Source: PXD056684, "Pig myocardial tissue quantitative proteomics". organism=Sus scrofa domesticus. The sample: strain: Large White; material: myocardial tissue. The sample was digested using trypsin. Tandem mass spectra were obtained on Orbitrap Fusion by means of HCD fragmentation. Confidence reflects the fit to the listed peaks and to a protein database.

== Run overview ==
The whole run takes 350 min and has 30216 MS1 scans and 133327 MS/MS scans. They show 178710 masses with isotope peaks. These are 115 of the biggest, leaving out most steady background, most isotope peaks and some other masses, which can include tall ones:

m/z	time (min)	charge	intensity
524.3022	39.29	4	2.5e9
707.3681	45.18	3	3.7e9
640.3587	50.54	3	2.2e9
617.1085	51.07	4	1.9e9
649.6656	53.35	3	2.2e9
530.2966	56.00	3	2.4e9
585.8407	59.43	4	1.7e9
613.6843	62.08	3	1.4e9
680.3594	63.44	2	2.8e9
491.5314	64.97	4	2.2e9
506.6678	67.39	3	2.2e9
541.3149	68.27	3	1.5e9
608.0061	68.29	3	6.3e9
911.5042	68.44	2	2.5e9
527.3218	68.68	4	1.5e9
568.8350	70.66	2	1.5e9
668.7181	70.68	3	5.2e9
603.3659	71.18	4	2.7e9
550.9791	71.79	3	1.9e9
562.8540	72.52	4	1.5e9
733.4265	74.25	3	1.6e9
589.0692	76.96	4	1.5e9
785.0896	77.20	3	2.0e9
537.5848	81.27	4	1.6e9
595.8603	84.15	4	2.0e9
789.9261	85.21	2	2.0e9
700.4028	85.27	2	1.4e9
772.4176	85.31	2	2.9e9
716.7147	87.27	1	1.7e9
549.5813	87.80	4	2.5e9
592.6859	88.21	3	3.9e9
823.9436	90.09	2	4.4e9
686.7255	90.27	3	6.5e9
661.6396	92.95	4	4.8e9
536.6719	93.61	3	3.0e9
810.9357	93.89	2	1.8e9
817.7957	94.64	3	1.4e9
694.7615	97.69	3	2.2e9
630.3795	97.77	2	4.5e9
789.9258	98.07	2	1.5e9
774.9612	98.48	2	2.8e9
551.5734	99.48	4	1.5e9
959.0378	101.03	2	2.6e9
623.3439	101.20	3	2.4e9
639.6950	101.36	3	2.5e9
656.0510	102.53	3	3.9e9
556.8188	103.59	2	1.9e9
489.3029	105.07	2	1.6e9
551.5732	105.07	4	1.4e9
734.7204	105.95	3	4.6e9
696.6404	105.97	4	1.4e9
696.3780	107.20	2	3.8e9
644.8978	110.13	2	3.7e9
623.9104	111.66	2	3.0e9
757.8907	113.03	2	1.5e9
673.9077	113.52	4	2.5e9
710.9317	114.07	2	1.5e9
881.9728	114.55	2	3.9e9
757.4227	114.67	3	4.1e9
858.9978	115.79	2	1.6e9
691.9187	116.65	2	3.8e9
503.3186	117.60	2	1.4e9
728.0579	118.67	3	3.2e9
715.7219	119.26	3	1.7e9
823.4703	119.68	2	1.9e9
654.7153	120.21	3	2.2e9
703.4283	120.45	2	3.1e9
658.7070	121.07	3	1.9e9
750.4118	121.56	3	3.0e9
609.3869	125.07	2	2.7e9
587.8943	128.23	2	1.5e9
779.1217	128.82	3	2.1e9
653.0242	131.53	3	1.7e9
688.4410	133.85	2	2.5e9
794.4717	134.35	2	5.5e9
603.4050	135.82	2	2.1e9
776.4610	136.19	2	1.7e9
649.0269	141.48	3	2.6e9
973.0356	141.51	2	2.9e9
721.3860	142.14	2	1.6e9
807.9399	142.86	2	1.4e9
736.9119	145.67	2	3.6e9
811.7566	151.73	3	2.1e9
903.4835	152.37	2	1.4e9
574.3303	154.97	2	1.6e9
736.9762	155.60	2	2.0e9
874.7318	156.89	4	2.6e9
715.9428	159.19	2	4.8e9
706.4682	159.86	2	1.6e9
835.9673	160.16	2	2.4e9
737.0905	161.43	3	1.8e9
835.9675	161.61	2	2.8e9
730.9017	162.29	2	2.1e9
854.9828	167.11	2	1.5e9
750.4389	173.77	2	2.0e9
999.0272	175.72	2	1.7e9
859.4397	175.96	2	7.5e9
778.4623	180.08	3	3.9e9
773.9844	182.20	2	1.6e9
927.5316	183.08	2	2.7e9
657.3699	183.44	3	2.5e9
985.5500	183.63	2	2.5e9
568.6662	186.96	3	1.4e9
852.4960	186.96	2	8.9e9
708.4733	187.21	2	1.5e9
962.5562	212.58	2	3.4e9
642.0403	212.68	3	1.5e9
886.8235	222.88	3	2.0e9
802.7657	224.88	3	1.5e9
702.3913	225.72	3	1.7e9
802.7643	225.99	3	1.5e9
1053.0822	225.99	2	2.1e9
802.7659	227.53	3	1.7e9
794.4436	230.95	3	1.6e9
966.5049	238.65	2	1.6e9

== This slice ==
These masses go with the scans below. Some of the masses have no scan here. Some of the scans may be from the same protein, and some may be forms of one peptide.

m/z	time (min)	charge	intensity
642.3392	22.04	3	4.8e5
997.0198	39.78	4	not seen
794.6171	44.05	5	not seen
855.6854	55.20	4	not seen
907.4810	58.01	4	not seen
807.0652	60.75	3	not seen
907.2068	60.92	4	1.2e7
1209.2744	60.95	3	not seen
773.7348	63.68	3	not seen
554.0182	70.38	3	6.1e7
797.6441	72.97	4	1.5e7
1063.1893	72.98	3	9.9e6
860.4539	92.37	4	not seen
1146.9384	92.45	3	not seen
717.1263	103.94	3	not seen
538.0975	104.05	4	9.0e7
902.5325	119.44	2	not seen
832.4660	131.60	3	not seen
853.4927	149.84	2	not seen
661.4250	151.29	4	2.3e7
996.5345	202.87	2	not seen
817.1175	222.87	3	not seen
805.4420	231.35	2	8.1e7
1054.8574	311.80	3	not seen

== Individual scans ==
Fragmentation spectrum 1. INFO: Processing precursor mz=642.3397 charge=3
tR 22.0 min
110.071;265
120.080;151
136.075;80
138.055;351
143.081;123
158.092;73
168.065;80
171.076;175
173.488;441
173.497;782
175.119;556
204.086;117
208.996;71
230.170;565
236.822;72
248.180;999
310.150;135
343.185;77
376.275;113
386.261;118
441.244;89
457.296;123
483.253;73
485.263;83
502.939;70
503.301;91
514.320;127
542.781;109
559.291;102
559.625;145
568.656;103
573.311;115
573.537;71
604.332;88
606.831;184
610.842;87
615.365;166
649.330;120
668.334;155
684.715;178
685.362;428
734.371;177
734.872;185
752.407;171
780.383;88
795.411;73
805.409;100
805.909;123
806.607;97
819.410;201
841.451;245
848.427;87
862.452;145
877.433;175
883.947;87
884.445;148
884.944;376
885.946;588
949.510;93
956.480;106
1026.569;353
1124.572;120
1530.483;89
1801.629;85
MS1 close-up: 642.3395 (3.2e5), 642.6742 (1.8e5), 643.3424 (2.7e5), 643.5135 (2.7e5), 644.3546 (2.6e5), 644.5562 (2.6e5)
Hits:
1. (+229.16)-GVAGEP(+15.99)GRDGVP(+15.99)GGP(+15.99)GLR 70%
2. another sequence or form 30%
Fragment ions: y1 (175.119), y7 (685.362), y7^2+ (343.185), y9 (841.451), y10 (956.480), b2 (386.261), b3 (457.296), b4 (514.320), b8^2+ (485.263), b9^2+ (542.781), b14^2+ (734.371), b16^2+ (819.410), y1-17 (158.092), y4-17 (441.244), y7-17 (668.334), b7-18 (795.411), intact tag (230.170), b14^2+ iso1 (734.872)

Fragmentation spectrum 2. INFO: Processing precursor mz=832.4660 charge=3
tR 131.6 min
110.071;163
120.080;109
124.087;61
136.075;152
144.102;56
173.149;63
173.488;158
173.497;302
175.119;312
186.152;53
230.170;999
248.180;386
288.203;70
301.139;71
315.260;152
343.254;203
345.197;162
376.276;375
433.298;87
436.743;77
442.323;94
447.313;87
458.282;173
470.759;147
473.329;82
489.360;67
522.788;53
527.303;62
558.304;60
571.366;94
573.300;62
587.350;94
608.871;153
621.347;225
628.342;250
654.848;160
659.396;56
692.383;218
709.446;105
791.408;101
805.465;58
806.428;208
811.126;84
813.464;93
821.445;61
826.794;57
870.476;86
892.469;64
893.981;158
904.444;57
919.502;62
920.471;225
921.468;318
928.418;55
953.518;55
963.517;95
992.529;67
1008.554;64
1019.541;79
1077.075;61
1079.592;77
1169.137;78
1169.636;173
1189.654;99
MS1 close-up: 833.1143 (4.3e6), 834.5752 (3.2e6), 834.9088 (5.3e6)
Hits:
1. (+229.16)-IVESPDISK(+229.16)DEDYLGK(+229.16) 99%
Fragment ions: y1 (376.276), y2 (433.298), y4 (709.446), y6 (953.518), y10^2+ (813.464), y12^2+ (919.502), y15^2+ (1077.075), b1 (343.254), b2 (442.323), b3 (571.366), b6 (870.476), b12^2+ (893.981), a1 (315.260), precursor-17^3+ (826.794), imm(Y) (136.075), intact tag (230.170)

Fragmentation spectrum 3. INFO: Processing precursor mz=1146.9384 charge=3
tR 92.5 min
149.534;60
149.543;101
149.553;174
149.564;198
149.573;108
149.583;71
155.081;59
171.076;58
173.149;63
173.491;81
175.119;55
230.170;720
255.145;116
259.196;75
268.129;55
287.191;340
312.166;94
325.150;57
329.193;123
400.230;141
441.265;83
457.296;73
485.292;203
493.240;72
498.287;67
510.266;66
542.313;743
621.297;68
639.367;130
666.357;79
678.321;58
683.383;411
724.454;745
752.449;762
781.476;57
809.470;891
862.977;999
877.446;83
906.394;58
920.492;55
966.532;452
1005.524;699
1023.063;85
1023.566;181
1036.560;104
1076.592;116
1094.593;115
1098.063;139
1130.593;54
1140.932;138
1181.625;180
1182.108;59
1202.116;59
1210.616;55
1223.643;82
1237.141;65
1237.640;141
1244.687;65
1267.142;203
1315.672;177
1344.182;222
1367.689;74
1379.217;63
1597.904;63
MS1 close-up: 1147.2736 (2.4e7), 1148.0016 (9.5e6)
Hits:
1. (+229.16)-GPTGPIGPP(+15.99)GPAGQP(+15.99)GDK(+229.16)GESGAP(+15.99)GLP(+15.99)GIAGPR 75%
2. another sequence or form 25%
Fragment ions: y1 (175.119), y3 (329.193), y4 (400.230), y7 (683.383), y10 (966.532), y12 (1094.593), y13 (1181.625), y15 (1367.689), y16^2+ (862.977), y17^2+ (920.492), y19^2+ (1005.524), y21^2+ (1098.063), y23^2+ (1182.108), y24^2+ (1210.616), y25^2+ (1267.142), y26^2+ (1315.672), y27^2+ (1344.182), b1 (287.191), b3 (485.292), b4 (542.313), b5 (639.367), b6 (752.449), b7 (809.470), b10 (1076.592), b12 (1244.687), b18^2+ (1036.560), b23^2+ (1237.141), y2-17 (255.145), y3-17 (312.166), y7-17 (666.357), y24-17^2+ (1202.116), a1 (259.196), a3 (457.296), a6 (724.454), a7 (781.476), precursor-18^3+ (1140.932), int. GP (155.081), int. P(+15.99)G (171.076), int. GPP(+15.99) (268.129), int. GPP(+15.99)G (325.150), int. PP(+15.99)GPAG (493.240), intact tag (230.170), b23^2+ iso1 (1237.640)

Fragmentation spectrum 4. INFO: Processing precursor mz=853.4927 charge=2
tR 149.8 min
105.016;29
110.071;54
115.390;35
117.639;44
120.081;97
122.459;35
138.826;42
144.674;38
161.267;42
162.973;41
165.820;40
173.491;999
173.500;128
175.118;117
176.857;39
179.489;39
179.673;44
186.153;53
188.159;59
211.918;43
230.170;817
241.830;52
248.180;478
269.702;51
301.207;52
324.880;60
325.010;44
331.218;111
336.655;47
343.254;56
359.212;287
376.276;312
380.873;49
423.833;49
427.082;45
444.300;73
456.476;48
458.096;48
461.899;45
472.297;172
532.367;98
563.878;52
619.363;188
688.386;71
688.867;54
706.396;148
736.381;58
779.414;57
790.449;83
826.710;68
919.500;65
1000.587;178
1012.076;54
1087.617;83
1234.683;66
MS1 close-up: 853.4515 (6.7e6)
Hits:
1. (+229.16)-EIFSPLEEGVK(+229.16) 99%
Fragment ions: y1 (376.276), y3 (532.367), y5 (790.449), y7 (1000.587), y8 (1087.617), y9 (1234.683), b1 (359.212), b2 (472.297), b3 (619.363), b4 (706.396), b4-18 (688.386), a1 (331.218), a2 (444.300), imm(F) (120.081), intact tag (230.170)

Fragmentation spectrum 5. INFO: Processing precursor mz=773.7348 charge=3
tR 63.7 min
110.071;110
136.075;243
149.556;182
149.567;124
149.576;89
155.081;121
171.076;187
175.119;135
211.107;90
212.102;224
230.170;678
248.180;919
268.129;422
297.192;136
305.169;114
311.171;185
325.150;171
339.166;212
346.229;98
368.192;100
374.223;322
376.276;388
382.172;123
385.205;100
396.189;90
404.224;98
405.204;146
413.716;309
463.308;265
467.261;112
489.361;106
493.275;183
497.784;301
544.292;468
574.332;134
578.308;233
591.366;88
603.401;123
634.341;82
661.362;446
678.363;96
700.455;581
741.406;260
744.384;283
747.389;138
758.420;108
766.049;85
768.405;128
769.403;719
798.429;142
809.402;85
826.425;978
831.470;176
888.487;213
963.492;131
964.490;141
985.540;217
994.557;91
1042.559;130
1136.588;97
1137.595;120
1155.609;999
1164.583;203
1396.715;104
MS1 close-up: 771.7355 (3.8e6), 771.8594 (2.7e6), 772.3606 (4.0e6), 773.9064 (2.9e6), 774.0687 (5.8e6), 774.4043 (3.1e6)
Hits:
1. (+229.16)-GSP(+15.99)GPQGPP(+15.99)GAP(+15.99)GPGGISGITGAR 70%
2. another sequence or form 30%
Fragment ions: y1 (175.119), y4 (404.224), y6 (574.332), y7 (661.362), y9 (831.470), y10 (888.487), y11 (985.540), y11^2+ (493.275), y12 (1042.559), y13 (1155.609), y13^2+ (578.308), y16 (1396.715), y17^2+ (747.389), b2 (374.223), b4 (544.292), b6 (769.403), b7 (826.425), b11 (1164.583), y13-18 (1137.595), y22-18^2+ (964.490), b7-17 (809.402), a2 (346.229), a6 (741.406), a7 (798.429), a11 (1136.588), int. GP (155.081), int. P(+15.99)G (171.076), int. PP(+15.99) (211.107), int. GPG (212.102), int. P(+15.99)GP (268.129), int. GPP(+15.99)G (325.150), int. PP(+15.99)GA (339.166), int. P(+15.99)GPGG (382.172), int. P(+15.99)GPQ (396.189), intact tag (230.170)

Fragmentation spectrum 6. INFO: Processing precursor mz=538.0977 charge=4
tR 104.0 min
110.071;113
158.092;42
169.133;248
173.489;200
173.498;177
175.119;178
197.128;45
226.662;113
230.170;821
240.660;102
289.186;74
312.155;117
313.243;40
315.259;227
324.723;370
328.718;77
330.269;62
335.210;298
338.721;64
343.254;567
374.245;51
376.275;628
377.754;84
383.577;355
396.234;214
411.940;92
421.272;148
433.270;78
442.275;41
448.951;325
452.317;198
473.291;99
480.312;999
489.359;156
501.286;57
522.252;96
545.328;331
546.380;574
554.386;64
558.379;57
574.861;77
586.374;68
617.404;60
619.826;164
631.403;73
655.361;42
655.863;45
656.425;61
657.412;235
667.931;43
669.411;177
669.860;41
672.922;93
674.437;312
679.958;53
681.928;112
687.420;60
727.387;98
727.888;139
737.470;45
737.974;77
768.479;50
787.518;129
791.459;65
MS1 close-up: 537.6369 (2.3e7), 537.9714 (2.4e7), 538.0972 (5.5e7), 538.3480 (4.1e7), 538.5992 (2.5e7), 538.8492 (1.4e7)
Hits:
1. (+229.16)-IHPVDK(+229.16)LTIQGLK(+229.16) 99%
Fragment ions: y1 (376.275), y2 (489.359), y3 (546.380), y4 (674.437), y5 (787.518), y8^2+ (679.958), y9^2+ (737.470), b1 (343.254), b2 (480.312), b2^2+ (240.660), b3^2+ (289.186), b4^2+ (338.721), b5 (791.459), b5^2+ (396.234), b6^2+ (574.861), b6^3+ (383.577), b7^2+ (631.403), b7^3+ (421.272), b8^2+ (681.928), y4-18 (656.425), y4-17 (657.412), b8-18^2+ (672.922), a1 (315.259), a2 (452.317), int. PV-28 (169.133), int. PV (197.128), int. PVD (312.155), int. DK(+229.16) (473.291), int. DK(+229.16)L (586.374), int. PVDK(+229.16) (669.411), int. DK(+229.16)LT (687.420), imm(H) (110.071), intact tag (230.170), y9^2+ iso1 (737.974)

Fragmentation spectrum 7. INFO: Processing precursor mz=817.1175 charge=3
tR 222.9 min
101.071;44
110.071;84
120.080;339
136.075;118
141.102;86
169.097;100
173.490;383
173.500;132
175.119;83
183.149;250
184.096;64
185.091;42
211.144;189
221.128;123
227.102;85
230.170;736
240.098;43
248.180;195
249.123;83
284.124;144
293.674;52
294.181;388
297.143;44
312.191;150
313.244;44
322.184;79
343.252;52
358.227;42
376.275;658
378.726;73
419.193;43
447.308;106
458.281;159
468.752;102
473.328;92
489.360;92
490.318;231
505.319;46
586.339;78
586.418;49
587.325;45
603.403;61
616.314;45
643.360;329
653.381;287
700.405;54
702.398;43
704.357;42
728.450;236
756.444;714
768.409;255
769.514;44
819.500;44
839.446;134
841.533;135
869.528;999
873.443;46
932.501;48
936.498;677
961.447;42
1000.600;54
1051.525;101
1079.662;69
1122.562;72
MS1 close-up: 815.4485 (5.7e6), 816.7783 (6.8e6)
Hits:
1. (+229.16)-K(+100.02)QGLLPLTFADPADYNK(+229.16) 90%
Fragment ions: y1 (376.275), y2 (490.318), y3 (653.381), y4 (768.409), y5 (839.446), y6 (936.498), y6^2+ (468.752), y7 (1051.525), y8 (1122.562), y15^2+ (932.501), b1 (458.281), b2 (586.339), b2^2+ (293.674), b3 (643.360), b3^2+ (322.184), b4 (756.444), b4^2+ (378.726), b5 (869.528), b7 (1079.662), a4 (728.450), a5 (841.533), int. PA-28 (141.102), int. PA (169.097), int. LP-28 (183.149), int. LP (211.144), int. TF-28 (221.128), int. TF (249.123), int. ADP (284.124), int. PLT-18 (294.181), int. PLT (312.191), imm(Q) (101.071), imm(F) (120.080), imm(Y) (136.075), intact tag (230.170)

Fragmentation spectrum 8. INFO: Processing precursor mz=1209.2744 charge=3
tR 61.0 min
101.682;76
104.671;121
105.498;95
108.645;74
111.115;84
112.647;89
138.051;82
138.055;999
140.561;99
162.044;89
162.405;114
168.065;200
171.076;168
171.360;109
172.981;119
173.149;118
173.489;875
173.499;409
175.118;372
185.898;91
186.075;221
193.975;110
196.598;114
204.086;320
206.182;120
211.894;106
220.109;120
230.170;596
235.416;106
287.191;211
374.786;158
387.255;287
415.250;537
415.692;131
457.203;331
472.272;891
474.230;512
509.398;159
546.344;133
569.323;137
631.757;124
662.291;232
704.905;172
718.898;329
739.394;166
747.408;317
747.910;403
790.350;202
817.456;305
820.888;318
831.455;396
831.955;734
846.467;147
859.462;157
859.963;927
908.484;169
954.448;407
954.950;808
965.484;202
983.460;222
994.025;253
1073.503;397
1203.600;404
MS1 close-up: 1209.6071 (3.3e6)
Hits:
1. (+229.16)-GGAGPP(+15.99)GPEGGK(+229.16)GPAGPP(+15.99)GPP(+15.99)GAAGTP(+15.99)GLQGMP(+15.99)GER 35%
2. another sequence or form 65%
Fragment ions: y1 (175.118), y4 (474.230), y6 (662.291), y7 (790.350), y10 (1073.503), y17^2+ (820.888), y20^2+ (954.448), b1 (287.191), b3 (415.250), b4 (472.272), b5 (569.323), b7 (739.394), b9 (965.484), b12^2+ (718.898), b13^2+ (747.408), b15^2+ (831.455), b16^2+ (859.963), b17^2+ (908.484), y4-17 (457.203), a3 (387.255), precursor-17^3+ (1203.600), int. P(+15.99)G (171.076), intact tag (230.170), b13^2+ iso1 (747.910), b15^2+ iso1 (831.955), y20^2+ iso1 (954.950)

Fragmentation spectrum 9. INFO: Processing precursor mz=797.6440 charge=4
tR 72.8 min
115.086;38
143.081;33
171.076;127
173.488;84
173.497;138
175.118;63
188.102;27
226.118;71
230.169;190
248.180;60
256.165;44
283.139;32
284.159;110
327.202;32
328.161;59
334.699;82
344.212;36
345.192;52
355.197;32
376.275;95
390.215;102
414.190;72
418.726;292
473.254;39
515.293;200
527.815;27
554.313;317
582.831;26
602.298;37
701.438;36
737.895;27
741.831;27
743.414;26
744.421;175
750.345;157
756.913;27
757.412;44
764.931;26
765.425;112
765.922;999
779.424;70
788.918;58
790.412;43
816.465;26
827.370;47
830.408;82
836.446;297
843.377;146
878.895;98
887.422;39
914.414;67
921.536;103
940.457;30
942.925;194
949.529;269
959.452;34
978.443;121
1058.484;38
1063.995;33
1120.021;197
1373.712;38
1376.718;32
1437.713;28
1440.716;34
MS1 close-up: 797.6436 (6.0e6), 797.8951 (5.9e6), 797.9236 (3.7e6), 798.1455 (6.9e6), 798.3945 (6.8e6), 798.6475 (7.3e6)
Hits:
1. (+229.16)-GPP(+15.99)GPQGLP(+15.99)GLAGAAGEP(+15.99)GRDGNP(+15.99)GSDGLP(+15.99)GR 35%
2. another sequence or form 65%
Fragment ions: y1 (175.118), y5 (515.293), y9 (887.422), y11 (1058.484), y15^2+ (750.345), y17^2+ (843.377), y18^2+ (878.895), y19^2+ (914.414), y20^2+ (942.925), y21^2+ (978.443), y24^2+ (1120.021), b4 (554.313), b6 (779.424), b7 (836.446), b8 (949.529), y3-17 (328.161), y15-17^2+ (741.831), a8 (921.536), int. GPQ (283.139), int. GLP(+15.99) (284.159), int. P(+15.99)GLA (355.197), intact tag (230.169)

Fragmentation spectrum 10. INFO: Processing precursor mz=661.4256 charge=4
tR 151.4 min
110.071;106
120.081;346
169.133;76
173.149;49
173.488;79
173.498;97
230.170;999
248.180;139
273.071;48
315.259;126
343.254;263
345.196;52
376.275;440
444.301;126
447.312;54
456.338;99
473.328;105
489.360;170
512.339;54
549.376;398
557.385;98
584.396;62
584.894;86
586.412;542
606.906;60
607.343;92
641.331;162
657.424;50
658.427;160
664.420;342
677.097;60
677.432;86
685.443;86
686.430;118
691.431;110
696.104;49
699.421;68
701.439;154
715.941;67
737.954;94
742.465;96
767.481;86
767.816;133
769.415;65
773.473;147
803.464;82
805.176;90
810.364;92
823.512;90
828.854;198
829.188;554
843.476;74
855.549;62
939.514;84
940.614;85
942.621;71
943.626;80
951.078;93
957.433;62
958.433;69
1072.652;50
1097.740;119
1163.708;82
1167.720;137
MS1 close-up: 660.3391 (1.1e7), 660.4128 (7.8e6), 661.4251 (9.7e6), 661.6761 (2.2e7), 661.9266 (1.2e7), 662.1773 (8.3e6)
Hits:
1. (+229.16)-LTIQGLK(+229.16)DFAPGK(+229.16)PLK(+229.16) 99%
Fragment ions: y1 (376.275), y2 (489.360), y3 (586.412), y6 (1097.740), y6^2+ (549.376), y7^2+ (584.894), y8^2+ (658.427), y9^2+ (715.941), y13^3+ (696.104), y15^3+ (767.481), b1 (343.254), b2 (444.301), b3 (557.385), b4 (685.443), b5 (742.465), b6 (855.549), b7^2+ (606.906), b8^2+ (664.420), b9^2+ (737.954), b10^2+ (773.473), b13^3+ (686.430), a1 (315.259), int. PGK(+229.16) (512.339), imm(F) (120.081), intact tag (230.170), y15^3+ iso1 (767.816)
Another precursor seems to contribute: (+229.16)-C(+57.02)YEQFFAPVC(+57.02)AK(+229.16), 3+, precursor 660.00. Ions: y2 (447.312), y3 (607.343), y5 (803.464), b4 (810.364), b5 (957.433)

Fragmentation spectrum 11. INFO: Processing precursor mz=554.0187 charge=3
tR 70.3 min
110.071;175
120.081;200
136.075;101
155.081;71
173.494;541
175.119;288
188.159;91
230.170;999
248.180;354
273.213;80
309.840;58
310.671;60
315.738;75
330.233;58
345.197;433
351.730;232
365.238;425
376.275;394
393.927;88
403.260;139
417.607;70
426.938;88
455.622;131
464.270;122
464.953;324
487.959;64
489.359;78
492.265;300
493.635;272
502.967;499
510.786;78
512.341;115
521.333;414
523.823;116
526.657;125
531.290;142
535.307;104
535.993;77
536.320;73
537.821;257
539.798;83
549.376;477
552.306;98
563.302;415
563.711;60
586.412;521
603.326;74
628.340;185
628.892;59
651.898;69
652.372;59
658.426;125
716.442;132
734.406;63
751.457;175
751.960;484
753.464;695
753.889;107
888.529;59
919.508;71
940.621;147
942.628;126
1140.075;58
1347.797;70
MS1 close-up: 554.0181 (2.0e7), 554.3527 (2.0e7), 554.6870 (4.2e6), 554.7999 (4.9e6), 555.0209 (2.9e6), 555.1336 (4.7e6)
Relative to scan 10, this peptide measures about 982.64 Da lighter. The peaks in common include that scan's y1, y2, y3, y6^2+ and y8^2+.
Hits:
1. (+229.16)-DFAPGK(+229.16)PLK(+229.16) 99%
Fragment ions: y1 (376.275), y2 (489.359), y3 (586.412), y6^2+ (549.376), y8^2+ (658.426), b1 (345.197), b2 (492.265), b3 (563.302), b6^2+ (537.821), a2 (464.270), a3 (535.307), int. PGK(+229.16) (512.341), imm(F) (120.081), intact tag (230.170)

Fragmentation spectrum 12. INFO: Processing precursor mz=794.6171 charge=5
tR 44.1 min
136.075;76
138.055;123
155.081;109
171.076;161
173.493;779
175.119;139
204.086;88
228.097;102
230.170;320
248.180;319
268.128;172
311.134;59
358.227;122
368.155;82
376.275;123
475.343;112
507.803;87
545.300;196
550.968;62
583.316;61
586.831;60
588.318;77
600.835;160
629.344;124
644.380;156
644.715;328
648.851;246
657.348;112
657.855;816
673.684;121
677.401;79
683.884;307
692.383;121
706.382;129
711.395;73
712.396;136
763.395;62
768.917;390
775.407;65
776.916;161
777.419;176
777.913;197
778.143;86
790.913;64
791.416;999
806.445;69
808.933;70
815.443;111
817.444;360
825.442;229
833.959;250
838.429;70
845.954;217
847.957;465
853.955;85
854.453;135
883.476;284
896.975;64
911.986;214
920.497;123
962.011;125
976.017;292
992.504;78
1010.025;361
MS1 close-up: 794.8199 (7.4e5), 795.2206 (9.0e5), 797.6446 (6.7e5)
Hits:
1. (+229.16)-GAP(+15.99)GEK(+229.16)GEGGPP(+15.99)GIAGQP(+15.99)GGTGPP(+15.99)GPP(+15.99)GPQGVK(+229.16)GER 50%
2. (+229.16)-GAP(+15.99)GEK(+229.16)GEGGPP(+15.99)GIAGQP(+15.99)GGTGPP(+15.99)GPPGP(+15.99)QGVK(+229.16)GER 10%
3. another sequence or form 40%
These differ only in where the modification sits.
Fragment ions, taking the likeliest candidate: y1 (175.119), y11^2+ (683.884), y12^2+ (712.396), y13^2+ (768.917), y14^2+ (817.444), y14^3+ (545.300), y15^2+ (845.954), y19^2+ (1010.025), y19^3+ (673.684), b2 (358.227), b6^2+ (507.803), b8^2+ (600.835), b9^2+ (629.344), b10^2+ (657.855), b11^2+ (706.382), b13^2+ (791.416), b14^2+ (847.957), b15^2+ (883.476), b16^2+ (911.986), b17^2+ (976.017), y14-17^2+ (808.933), b10-18^2+ (648.851), int. GP (155.081), int. P(+15.99)G (171.076), int. P(+15.99)GG (228.097), int. GPP(+15.99) (268.128), intact tag (230.170)

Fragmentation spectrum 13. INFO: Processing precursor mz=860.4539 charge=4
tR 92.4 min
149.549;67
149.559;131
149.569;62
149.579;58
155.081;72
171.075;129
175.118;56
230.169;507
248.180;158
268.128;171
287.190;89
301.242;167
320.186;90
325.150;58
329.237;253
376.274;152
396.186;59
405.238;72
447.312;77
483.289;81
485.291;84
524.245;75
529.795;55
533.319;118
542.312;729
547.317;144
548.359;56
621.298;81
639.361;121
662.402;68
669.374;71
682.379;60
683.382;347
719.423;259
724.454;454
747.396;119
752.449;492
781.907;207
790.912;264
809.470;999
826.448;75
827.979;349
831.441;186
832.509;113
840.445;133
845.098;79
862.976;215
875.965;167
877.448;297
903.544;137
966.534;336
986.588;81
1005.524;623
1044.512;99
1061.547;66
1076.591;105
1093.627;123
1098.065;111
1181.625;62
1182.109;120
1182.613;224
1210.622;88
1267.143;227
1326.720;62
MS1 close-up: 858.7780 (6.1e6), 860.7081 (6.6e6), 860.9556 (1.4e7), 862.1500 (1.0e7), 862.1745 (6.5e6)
Hits:
1. (+229.16)-GPTGPIGPP(+15.99)GPAGQP(+15.99)GDK(+229.16)GESGAP(+15.99)GLP(+15.99)GIAGPR 65%
2. another sequence or form 35%
Fragment ions: y1 (175.118), y7 (683.382), y10 (966.534), y13 (1181.625), y16^2+ (862.976), y19^2+ (1005.524), y21^2+ (1098.065), y23^2+ (1182.109), y24^2+ (1210.622), y25^2+ (1267.143), y25^3+ (845.098), y26^3+ (877.448), b1 (287.190), b3 (485.291), b4 (542.312), b5 (639.361), b6 (752.449), b7 (809.470), b10 (1076.591), a6 (724.454), int. GP (155.081), int. P(+15.99)G (171.075), int. GPP(+15.99) (268.128), int. GPP(+15.99)G (325.150), int. P(+15.99)GPAG (396.186), int. P(+15.99)GPAGQ (524.245), intact tag (230.169), y23^2+ iso1 (1182.613)

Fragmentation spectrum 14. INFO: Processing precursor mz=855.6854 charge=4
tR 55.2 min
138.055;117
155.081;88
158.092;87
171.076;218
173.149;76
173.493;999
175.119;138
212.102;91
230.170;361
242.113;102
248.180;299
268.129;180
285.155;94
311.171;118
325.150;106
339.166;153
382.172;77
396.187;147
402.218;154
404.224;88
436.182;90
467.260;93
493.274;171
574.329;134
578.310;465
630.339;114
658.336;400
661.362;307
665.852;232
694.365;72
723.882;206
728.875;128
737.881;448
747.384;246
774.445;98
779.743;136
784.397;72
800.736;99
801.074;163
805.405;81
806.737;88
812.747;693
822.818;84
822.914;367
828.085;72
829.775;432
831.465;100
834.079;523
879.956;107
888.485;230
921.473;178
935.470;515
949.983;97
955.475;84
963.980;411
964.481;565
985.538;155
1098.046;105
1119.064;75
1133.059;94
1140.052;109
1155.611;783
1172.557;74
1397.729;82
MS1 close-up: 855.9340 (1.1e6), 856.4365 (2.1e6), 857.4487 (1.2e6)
Hits:
1. (+229.16)-GDAGQP(+15.99)GEK(+229.16)GSP(+15.99)GP(+15.99)QGPP(+15.99)GAP(+15.99)GPGGISGITGAR 35%
2. another sequence or form 65%
Fragment ions: y1 (175.119), y4 (404.224), y6 (574.329), y7 (661.362), y8 (774.445), y9 (831.465), y10 (888.485), y11 (985.538), y11^2+ (493.274), y13 (1155.611), y13^2+ (578.310), y17^2+ (747.384), y28^3+ (921.473), b2 (402.218), b5 (658.336), b15^2+ (935.470), b16^2+ (963.980), b20^2+ (1133.059), y1-17 (158.092), b16-17^2+ (955.475), a5 (630.339), int. GPG (212.102), int. P(+15.99)GA (242.113), int. GPP(+15.99) (268.129), int. GPP(+15.99)G (325.150), int. PP(+15.99)GA (339.166), int. P(+15.99)GPGG (382.172), int. P(+15.99)QGP (396.187), intact tag (230.170), b16^2+ iso1 (964.481)

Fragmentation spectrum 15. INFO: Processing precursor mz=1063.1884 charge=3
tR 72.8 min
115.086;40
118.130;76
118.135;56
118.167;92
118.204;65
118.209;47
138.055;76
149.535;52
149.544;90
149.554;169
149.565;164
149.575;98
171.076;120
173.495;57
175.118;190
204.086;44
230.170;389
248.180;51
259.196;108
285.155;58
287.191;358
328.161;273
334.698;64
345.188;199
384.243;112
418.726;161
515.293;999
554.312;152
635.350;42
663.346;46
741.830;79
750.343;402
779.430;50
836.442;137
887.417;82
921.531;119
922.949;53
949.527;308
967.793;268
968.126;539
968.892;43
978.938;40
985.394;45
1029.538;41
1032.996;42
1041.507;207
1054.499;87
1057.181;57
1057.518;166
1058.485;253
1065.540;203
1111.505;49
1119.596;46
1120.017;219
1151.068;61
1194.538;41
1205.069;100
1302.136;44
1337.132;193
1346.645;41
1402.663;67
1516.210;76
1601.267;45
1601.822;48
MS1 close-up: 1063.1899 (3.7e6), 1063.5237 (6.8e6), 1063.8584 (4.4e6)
Hits:
1. (+229.16)-GPP(+15.99)GPQGLP(+15.99)GLAGAAGEP(+15.99)GRDGNP(+15.99)GSDGLP(+15.99)GR 40%
2. another sequence or form 60%
Fragment ions: y1 (175.118), y3 (345.188), y5 (515.293), y9 (887.417), y11 (1058.485), y15^2+ (750.343), y24^2+ (1120.017), y26^2+ (1205.069), y30^2+ (1402.663), y31^3+ (967.793), b1 (287.191), b2 (384.243), b4 (554.312), b6 (779.430), b7 (836.442), b8 (949.527), b10 (1119.596), b21^2+ (1065.540), b23^2+ (1151.068), b27^2+ (1337.132), y3-17 (328.161), y15-17^2+ (741.830), y24-17^2+ (1111.505), a1 (259.196), a8 (921.531), precursor-18^3+ (1057.181), precursor-17^3+ (1057.518), int. P(+15.99)G (171.076), intact tag (230.170), y31^3+ iso1 (968.126)

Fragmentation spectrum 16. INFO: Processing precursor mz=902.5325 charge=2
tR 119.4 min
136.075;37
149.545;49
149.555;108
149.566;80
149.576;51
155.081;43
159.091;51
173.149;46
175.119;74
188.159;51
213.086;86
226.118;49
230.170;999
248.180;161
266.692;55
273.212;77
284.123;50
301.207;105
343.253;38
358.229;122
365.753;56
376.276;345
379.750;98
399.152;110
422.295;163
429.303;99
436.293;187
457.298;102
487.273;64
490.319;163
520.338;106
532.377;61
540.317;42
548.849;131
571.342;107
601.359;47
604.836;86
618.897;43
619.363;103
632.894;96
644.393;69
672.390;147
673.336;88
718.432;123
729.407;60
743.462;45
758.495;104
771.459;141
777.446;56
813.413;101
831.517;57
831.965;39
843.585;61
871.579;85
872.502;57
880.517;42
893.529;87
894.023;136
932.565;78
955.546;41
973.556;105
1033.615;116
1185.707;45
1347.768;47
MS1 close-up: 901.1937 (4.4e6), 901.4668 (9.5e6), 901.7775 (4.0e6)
Hits:
1. (+229.16)-AGVNTVTTLVENK(+229.16) 99%
Fragment ions: y1 (376.276), y2 (490.319), y3 (619.363), y4 (718.432), y5 (831.517), y6 (932.565), y7 (1033.615), y10 (1347.768), b1 (301.207), b2 (358.229), b3 (457.298), b4 (571.342), b5 (672.390), b6 (771.459), b7 (872.502), b8 (973.556), b10 (1185.707), y3-18 (601.359), b8-18 (955.546), a1 (273.212), a3 (429.303), a5 (644.393), a6 (743.462), precursor-18^2+ (893.529), precursor-17^2+ (894.023), intact tag (230.170)

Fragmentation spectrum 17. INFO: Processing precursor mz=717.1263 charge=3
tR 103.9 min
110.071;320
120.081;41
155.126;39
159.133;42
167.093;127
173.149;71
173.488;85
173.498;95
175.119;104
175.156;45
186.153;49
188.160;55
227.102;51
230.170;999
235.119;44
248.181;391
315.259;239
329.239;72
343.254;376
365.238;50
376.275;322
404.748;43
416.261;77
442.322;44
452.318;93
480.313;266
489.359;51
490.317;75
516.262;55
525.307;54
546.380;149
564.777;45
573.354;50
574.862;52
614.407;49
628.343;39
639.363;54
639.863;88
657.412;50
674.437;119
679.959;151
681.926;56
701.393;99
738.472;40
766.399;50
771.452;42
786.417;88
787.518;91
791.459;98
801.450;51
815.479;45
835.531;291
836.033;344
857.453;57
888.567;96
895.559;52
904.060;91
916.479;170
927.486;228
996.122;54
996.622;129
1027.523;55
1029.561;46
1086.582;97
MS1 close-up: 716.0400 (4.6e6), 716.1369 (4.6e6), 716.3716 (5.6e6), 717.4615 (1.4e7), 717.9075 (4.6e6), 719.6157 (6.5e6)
The same neutral mass as scan 6, at another charge and at about the same time. Shared peaks include scan 6's b6^2+, b8^2+, y1, y2, y3, y4, y5 and y8^2+.
Hits:
1. (+229.16)-IHPVDK(+229.16)LTIQGLK(+229.16) 99%
Fragment ions: y1 (376.275), y2 (489.359), y3 (546.380), y4 (674.437), y5 (787.518), y6 (888.567), y8^2+ (679.959), y11^2+ (835.531), y12^2+ (904.060), b1 (343.254), b2 (480.313), b5 (791.459), b6^2+ (574.862), b8^2+ (681.926), b9^2+ (738.472), y4-17 (657.412), a1 (315.259), a2 (452.318), imm(H) (110.071), intact tag (230.170), y11^2+ iso1 (836.033)

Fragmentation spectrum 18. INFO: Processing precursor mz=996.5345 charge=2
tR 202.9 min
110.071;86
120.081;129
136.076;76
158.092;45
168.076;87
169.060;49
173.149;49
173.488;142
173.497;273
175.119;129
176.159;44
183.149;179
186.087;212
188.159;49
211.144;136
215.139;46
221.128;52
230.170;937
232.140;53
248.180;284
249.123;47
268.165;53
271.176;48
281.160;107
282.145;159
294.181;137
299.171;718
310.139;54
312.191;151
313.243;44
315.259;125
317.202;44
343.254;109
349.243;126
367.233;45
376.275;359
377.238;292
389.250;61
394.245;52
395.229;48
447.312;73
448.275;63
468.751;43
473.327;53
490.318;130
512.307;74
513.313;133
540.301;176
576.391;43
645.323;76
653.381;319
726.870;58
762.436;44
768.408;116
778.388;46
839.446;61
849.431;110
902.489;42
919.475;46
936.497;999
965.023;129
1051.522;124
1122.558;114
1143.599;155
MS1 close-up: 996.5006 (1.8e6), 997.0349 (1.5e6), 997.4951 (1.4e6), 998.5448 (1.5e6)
Against scan 7, the neutral mass is about 457.28 Da lighter. The peaks in common include scan 7's y1, y2, y3, y4, y5, y6, y7 and y8. Moved by the same mass: scan 7's b3 to 186.087 (b2 here), b4 to 299.171 (b3 here).
Hits:
1. QGLLPLTFADPADYNK(+229.16) 99%
Fragment ions: y1 (376.275), y2 (490.318), y3 (653.381), y4 (768.408), y5 (839.446), y6 (936.497), y7 (1051.522), y8 (1122.558), b2 (186.087), b3 (299.171), y6-17 (919.475), b2-18 (168.076), b2-17 (169.060), b3-18 (281.160), b3-17 (282.145), b4-18 (394.245), b4-17 (395.229), a2 (158.092), a3 (271.176), int. LP-28 (183.149), int. LP (211.144), int. LT (215.139), int. TF-28 (221.128), int. TF (249.123), int. PLT-18 (294.181), int. PLT (312.191), int. PLTFAD (645.323), imm(F) (120.081), imm(Y) (136.076), intact tag (230.170)

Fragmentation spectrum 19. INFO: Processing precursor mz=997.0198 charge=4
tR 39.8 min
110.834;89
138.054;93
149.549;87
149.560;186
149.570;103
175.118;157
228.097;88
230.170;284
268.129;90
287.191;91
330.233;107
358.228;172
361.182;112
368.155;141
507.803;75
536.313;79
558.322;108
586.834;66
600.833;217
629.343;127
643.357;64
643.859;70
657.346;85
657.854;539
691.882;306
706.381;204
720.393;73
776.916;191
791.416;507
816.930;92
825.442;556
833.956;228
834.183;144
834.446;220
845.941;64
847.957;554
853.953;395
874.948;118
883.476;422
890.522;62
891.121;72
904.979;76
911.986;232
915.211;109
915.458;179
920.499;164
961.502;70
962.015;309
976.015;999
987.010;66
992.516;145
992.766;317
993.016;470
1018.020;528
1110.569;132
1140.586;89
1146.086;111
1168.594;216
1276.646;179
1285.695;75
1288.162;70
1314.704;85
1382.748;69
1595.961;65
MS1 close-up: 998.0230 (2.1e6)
Hits:
1. (+229.16)-GAP(+15.99)GEK(+229.16)GEGGPP(+15.99)GIAGQP(+15.99)GGTGPP(+15.99)GPP(+15.99)GP(+15.99)QGVK(+229.16)GER 70%
2. another sequence or form 30%
Fragment ions: y1 (175.118), y3 (361.182), y8^2+ (558.322), y9^2+ (586.834), y10 (1285.695), y10^2+ (643.357), y11 (1382.748), y11^2+ (691.882), y12^2+ (720.393), y13^2+ (776.916), y14^2+ (825.442), y15^2+ (853.953), y18^2+ (961.502), y19^2+ (1018.020), y21^2+ (1110.569), y22^2+ (1146.086), y26^3+ (891.121), b1 (287.191), b2 (358.228), b6^2+ (507.803), b7^2+ (536.313), b8^2+ (600.833), b9^2+ (629.343), b10 (1314.704), b10^2+ (657.854), b11^2+ (706.381), b13^2+ (791.416), b14^2+ (847.957), b15^2+ (883.476), b16^2+ (911.986), b17^2+ (976.015), b22^2+ (1168.594), y14-17^2+ (816.930), a2 (330.233), precursor-18^4+ (992.516), precursor-17^4+ (992.766), int. P(+15.99)GG (228.097), int. GPP(+15.99) (268.129), intact tag (230.170), y10^2+ iso1 (643.859), precursor-17^4+ iso1 (993.016)

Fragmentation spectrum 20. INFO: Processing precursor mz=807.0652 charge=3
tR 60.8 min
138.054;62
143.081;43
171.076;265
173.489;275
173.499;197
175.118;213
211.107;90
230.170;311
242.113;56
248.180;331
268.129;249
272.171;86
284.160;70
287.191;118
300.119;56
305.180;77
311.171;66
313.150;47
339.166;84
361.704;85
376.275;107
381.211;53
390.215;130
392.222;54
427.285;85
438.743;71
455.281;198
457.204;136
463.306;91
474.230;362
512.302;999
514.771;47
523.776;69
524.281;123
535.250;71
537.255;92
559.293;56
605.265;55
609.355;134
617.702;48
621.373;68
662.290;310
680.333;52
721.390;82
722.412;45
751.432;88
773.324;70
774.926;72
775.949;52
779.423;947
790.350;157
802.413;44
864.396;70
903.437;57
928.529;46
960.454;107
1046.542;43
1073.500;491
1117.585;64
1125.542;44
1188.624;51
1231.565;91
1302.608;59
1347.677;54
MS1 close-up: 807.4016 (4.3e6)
Hits:
1. (+229.16)-GPAGPP(+15.99)GPP(+15.99)GAAGTP(+15.99)GLQGMP(+15.99)GER 75%
2. another sequence or form 25%
Fragment ions: y1 (175.118), y4 (474.230), y5 (605.265), y6 (662.290), y7 (790.350), y8 (903.437), y9 (960.454), y10 (1073.500), y10^2+ (537.255), y12 (1231.565), y13 (1302.608), b1 (287.191), b3 (455.281), b4 (512.302), b5 (609.355), b7 (779.423), b10 (1046.542), b11 (1117.585), b12 (1188.624), y4-17 (457.204), y7-17 (773.324), a3 (427.285), a7 (751.432), int. AA (143.081), int. P(+15.99)G (171.076), int. PP(+15.99) (211.107), int. P(+15.99)GA (242.113), int. GPP(+15.99) (268.129), int. P(+15.99)GL (284.160), int. P(+15.99)GE (300.119), int. P(+15.99)GAA (313.150), int. AGPP(+15.99) (339.166), int. PP(+15.99)GPP(+15.99)G (535.250), intact tag (230.170)

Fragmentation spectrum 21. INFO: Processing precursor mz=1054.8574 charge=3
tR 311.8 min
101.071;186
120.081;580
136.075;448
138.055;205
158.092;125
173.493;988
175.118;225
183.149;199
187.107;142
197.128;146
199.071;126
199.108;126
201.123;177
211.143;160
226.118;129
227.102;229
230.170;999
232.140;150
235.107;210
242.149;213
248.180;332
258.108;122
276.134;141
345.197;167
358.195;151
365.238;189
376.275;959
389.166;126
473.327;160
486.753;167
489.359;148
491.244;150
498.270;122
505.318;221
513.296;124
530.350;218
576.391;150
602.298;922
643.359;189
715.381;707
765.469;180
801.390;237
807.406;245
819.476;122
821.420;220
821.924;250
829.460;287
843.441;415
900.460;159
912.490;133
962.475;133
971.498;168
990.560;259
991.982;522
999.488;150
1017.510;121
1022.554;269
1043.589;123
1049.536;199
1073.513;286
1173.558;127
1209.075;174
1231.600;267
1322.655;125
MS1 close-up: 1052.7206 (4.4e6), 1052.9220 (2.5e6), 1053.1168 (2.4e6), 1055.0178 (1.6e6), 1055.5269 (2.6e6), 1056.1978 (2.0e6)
Hits:
1. (+229.16)-DFSLDLETDGESITADEYLENSLK(+229.16) 90%
Fragment ions: y1 (376.275), y2 (489.359), y3 (576.391), y5 (819.476), b1 (345.197), b5 (807.406), b7 (1049.536), imm(F) (120.081), imm(Y) (136.075), intact tag (230.170)

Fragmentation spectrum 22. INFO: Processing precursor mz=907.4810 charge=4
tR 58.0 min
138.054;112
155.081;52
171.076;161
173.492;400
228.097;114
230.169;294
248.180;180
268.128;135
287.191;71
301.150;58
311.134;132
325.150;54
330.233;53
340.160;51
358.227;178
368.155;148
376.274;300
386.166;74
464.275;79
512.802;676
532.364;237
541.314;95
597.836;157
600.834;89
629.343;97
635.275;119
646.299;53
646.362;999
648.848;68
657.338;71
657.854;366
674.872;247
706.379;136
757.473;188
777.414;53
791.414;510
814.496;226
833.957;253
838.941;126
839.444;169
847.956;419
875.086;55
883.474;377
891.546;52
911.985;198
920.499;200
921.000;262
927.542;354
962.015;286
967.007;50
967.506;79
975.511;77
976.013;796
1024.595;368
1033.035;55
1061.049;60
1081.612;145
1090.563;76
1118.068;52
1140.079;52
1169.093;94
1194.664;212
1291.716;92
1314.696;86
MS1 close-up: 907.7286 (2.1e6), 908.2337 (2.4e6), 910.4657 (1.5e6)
Hits:
1. (+229.16)-GAP(+15.99)GEK(+229.16)GEGGPP(+15.99)GIAGQP(+15.99)GGTGPP(+15.99)GPP(+15.99)GPQGVK(+229.16) 70%
2. another sequence or form 30%
Fragment ions: y1 (376.274), y3 (532.364), y5 (757.473), y6 (814.496), y7 (927.542), y7^2+ (464.275), y8 (1024.595), y8^2+ (512.802), y9 (1081.612), y9^2+ (541.314), y10 (1194.664), y10^2+ (597.836), y11 (1291.716), y11^2+ (646.362), y12^2+ (674.872), y16^2+ (838.941), y19^2+ (967.007), y31^3+ (1090.563), b1 (287.191), b2 (358.227), b5 (657.338), b8^2+ (600.834), b9^2+ (629.343), b10 (1314.696), b10^2+ (657.854), b11^2+ (706.379), b13^2+ (791.414), b14^2+ (847.956), b15^2+ (883.474), b16^2+ (911.985), b17^2+ (976.013), b19^2+ (1061.049), b21^2+ (1140.079), b10-18^2+ (648.848), b14-17^2+ (839.444), b17-17^2+ (967.506), a2 (330.233), int. GP (155.081), int. P(+15.99)G (171.076), int. P(+15.99)GG (228.097), int. GPP(+15.99) (268.128), int. GGPP(+15.99) (325.150), int. GPQG (340.160), int. P(+15.99)GGTG (386.166), intact tag (230.169)

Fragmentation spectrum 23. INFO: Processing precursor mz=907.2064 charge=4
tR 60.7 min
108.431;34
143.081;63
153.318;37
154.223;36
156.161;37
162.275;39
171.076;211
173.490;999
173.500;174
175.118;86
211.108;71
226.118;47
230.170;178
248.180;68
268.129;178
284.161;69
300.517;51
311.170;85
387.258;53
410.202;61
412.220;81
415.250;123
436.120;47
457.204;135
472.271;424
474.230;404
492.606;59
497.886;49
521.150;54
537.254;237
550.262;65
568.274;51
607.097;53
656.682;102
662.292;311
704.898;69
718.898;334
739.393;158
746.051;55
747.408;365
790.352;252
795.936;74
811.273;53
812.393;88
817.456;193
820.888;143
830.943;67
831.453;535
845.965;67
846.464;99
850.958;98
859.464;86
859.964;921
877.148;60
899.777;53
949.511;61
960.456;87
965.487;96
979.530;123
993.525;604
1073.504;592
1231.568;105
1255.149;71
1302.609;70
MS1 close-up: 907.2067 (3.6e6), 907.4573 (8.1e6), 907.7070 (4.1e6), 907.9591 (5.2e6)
Hits:
1. (+229.16)-GGAGPP(+15.99)GPEGGK(+229.16)GPAGP(+15.99)PGP(+15.99)PGAAGTP(+15.99)GLQGMP(+15.99)GER 25%
2. (+229.16)-GGAGP(+15.99)PGPEGGK(+229.16)GPAGPP(+15.99)GP(+15.99)PGAAGTP(+15.99)GLQGMP(+15.99)GER 25%
3. (+229.16)-GGAGP(+15.99)PGPEGGK(+229.16)GPAGP(+15.99)PGPP(+15.99)GAAGTP(+15.99)GLQGMP(+15.99)GER 25%
4. another sequence or form 25%
These differ only in where the modification sits.
Fragment ions, taking the likeliest candidate: y1 (175.118), y4 (474.230), y6 (662.292), y7 (790.352), y9 (960.456), y10 (1073.504), y10^2+ (537.254), y12 (1231.568), y13 (1302.609), y17^2+ (820.888), b3 (415.250), b4 (472.271), b7 (739.393), b9 (965.487), b12^2+ (718.898), b13^2+ (747.408), b14^2+ (795.936), b15^2+ (831.453), b16^2+ (859.964), b19^2+ (993.525), y4-17 (457.204), b16-18^2+ (850.958), a3 (387.258), int. AA (143.081), int. P(+15.99)G (171.076), int. PP(+15.99) (211.108), int. AGP (226.118), int. GPP(+15.99) (268.129), int. P(+15.99)GL (284.161), int. P(+15.99)PGAA (410.202), int. P(+15.99)GLQ (412.220), intact tag (230.170)

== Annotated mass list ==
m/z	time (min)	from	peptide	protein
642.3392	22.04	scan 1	(+229.16)-GVAGEP(+15.99)GRDGVP(+15.99)GGP(+15.99)GLR (uncertain)	COL3A1, if the peptide is right
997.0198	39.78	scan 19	(+229.16)-GAP(+15.99)GEK(+229.16)GEGGPP(+15.99)GIAGQP(+15.99)GGTGPP(+15.99)GPP(+15.99)GP(+15.99)QGVK(+229.16)GER (uncertain)	COL3A1, if the peptide is right
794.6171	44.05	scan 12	(+229.16)-GAP(+15.99)GEK(+229.16)GEGGPP(+15.99)GIAGQP(+15.99)GGTGPP(+15.99)GPP(+15.99)GPQGVK(+229.16)GER (uncertain)	COL3A1, if the peptide is right
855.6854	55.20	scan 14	(+229.16)-GDAGQP(+15.99)GEK(+229.16)GSP(+15.99)GP(+15.99)QGPP(+15.99)GAP(+15.99)GPGGISGITGAR (only a guess)	COL3A1, if the peptide is right
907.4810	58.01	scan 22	(+229.16)-GAP(+15.99)GEK(+229.16)GEGGPP(+15.99)GIAGQP(+15.99)GGTGPP(+15.99)GPP(+15.99)GPQGVK(+229.16) (uncertain)	COL3A1, if the peptide is right
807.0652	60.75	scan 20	(+229.16)-GPAGPP(+15.99)GPP(+15.99)GAAGTP(+15.99)GLQGMP(+15.99)GER (uncertain)	COL3A1, if the peptide is right
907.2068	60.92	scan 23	(+229.16)-GGAGPP(+15.99)GPEGGK(+229.16)GPAGP(+15.99)PGP(+15.99)PGAAGTP(+15.99)GLQGMP(+15.99)GER (only a guess)	COL3A1, if the peptide is right
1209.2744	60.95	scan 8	(+229.16)-GGAGPP(+15.99)GPEGGK(+229.16)GPAGPP(+15.99)GPP(+15.99)GAAGTP(+15.99)GLQGMP(+15.99)GER (only a guess)	COL3A1, if the peptide is right
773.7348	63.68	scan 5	(+229.16)-GSP(+15.99)GPQGPP(+15.99)GAP(+15.99)GPGGISGITGAR (uncertain)	COL3A1, if the peptide is right
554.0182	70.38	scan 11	(+229.16)-DFAPGK(+229.16)PLK(+229.16)	ACO2
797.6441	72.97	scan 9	(+229.16)-GPP(+15.99)GPQGLP(+15.99)GLAGAAGEP(+15.99)GRDGNP(+15.99)GSDGLP(+15.99)GR (only a guess)	COL3A1, if the peptide is right
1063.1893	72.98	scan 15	(+229.16)-GPP(+15.99)GPQGLP(+15.99)GLAGAAGEP(+15.99)GRDGNP(+15.99)GSDGLP(+15.99)GR (only a guess)	COL3A1, if the peptide is right
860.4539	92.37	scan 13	(+229.16)-GPTGPIGPP(+15.99)GPAGQP(+15.99)GDK(+229.16)GESGAP(+15.99)GLP(+15.99)GIAGPR (uncertain)	COL3A1, if the peptide is right
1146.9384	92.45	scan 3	(+229.16)-GPTGPIGPP(+15.99)GPAGQP(+15.99)GDK(+229.16)GESGAP(+15.99)GLP(+15.99)GIAGPR (uncertain)	COL3A1, if the peptide is right
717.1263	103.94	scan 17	(+229.16)-IHPVDK(+229.16)LTIQGLK(+229.16)	ACO2
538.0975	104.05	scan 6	(+229.16)-IHPVDK(+229.16)LTIQGLK(+229.16)	ACO2
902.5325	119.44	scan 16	(+229.16)-AGVNTVTTLVENK(+229.16)	RPL7A
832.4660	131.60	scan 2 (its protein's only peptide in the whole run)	(+229.16)-IVESPDISK(+229.16)DEDYLGK(+229.16)	SEC23-interacting protein (A0A8D1PM02) (rests on one peptide)
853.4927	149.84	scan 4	(+229.16)-EIFSPLEEGVK(+229.16)	GBP1
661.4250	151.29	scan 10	(+229.16)-LTIQGLK(+229.16)DFAPGK(+229.16)PLK(+229.16)	ACO2
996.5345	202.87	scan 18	QGLLPLTFADPADYNK(+229.16)	ACO2
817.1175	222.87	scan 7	(+229.16)-K(+100.02)QGLLPLTFADPADYNK(+229.16)	ACO2
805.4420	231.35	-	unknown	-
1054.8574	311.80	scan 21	(+229.16)-DFSLDLETDGESITADEYLENSLK(+229.16)	GBP1

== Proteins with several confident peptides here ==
- Scans 4 and 21: 2 peptides of Guanylate binding protein 1 (GBP1, W5TZE9). These scans cover residues 181-204 and 410-420 of its 590 residues.
- Scans 6, 7, 10, 11, 17 and 18: 5 peptides of Aconitate hydratase, mitochondrial (ACO2, P16276). These scans cover residues 701-739 of its 781 residues.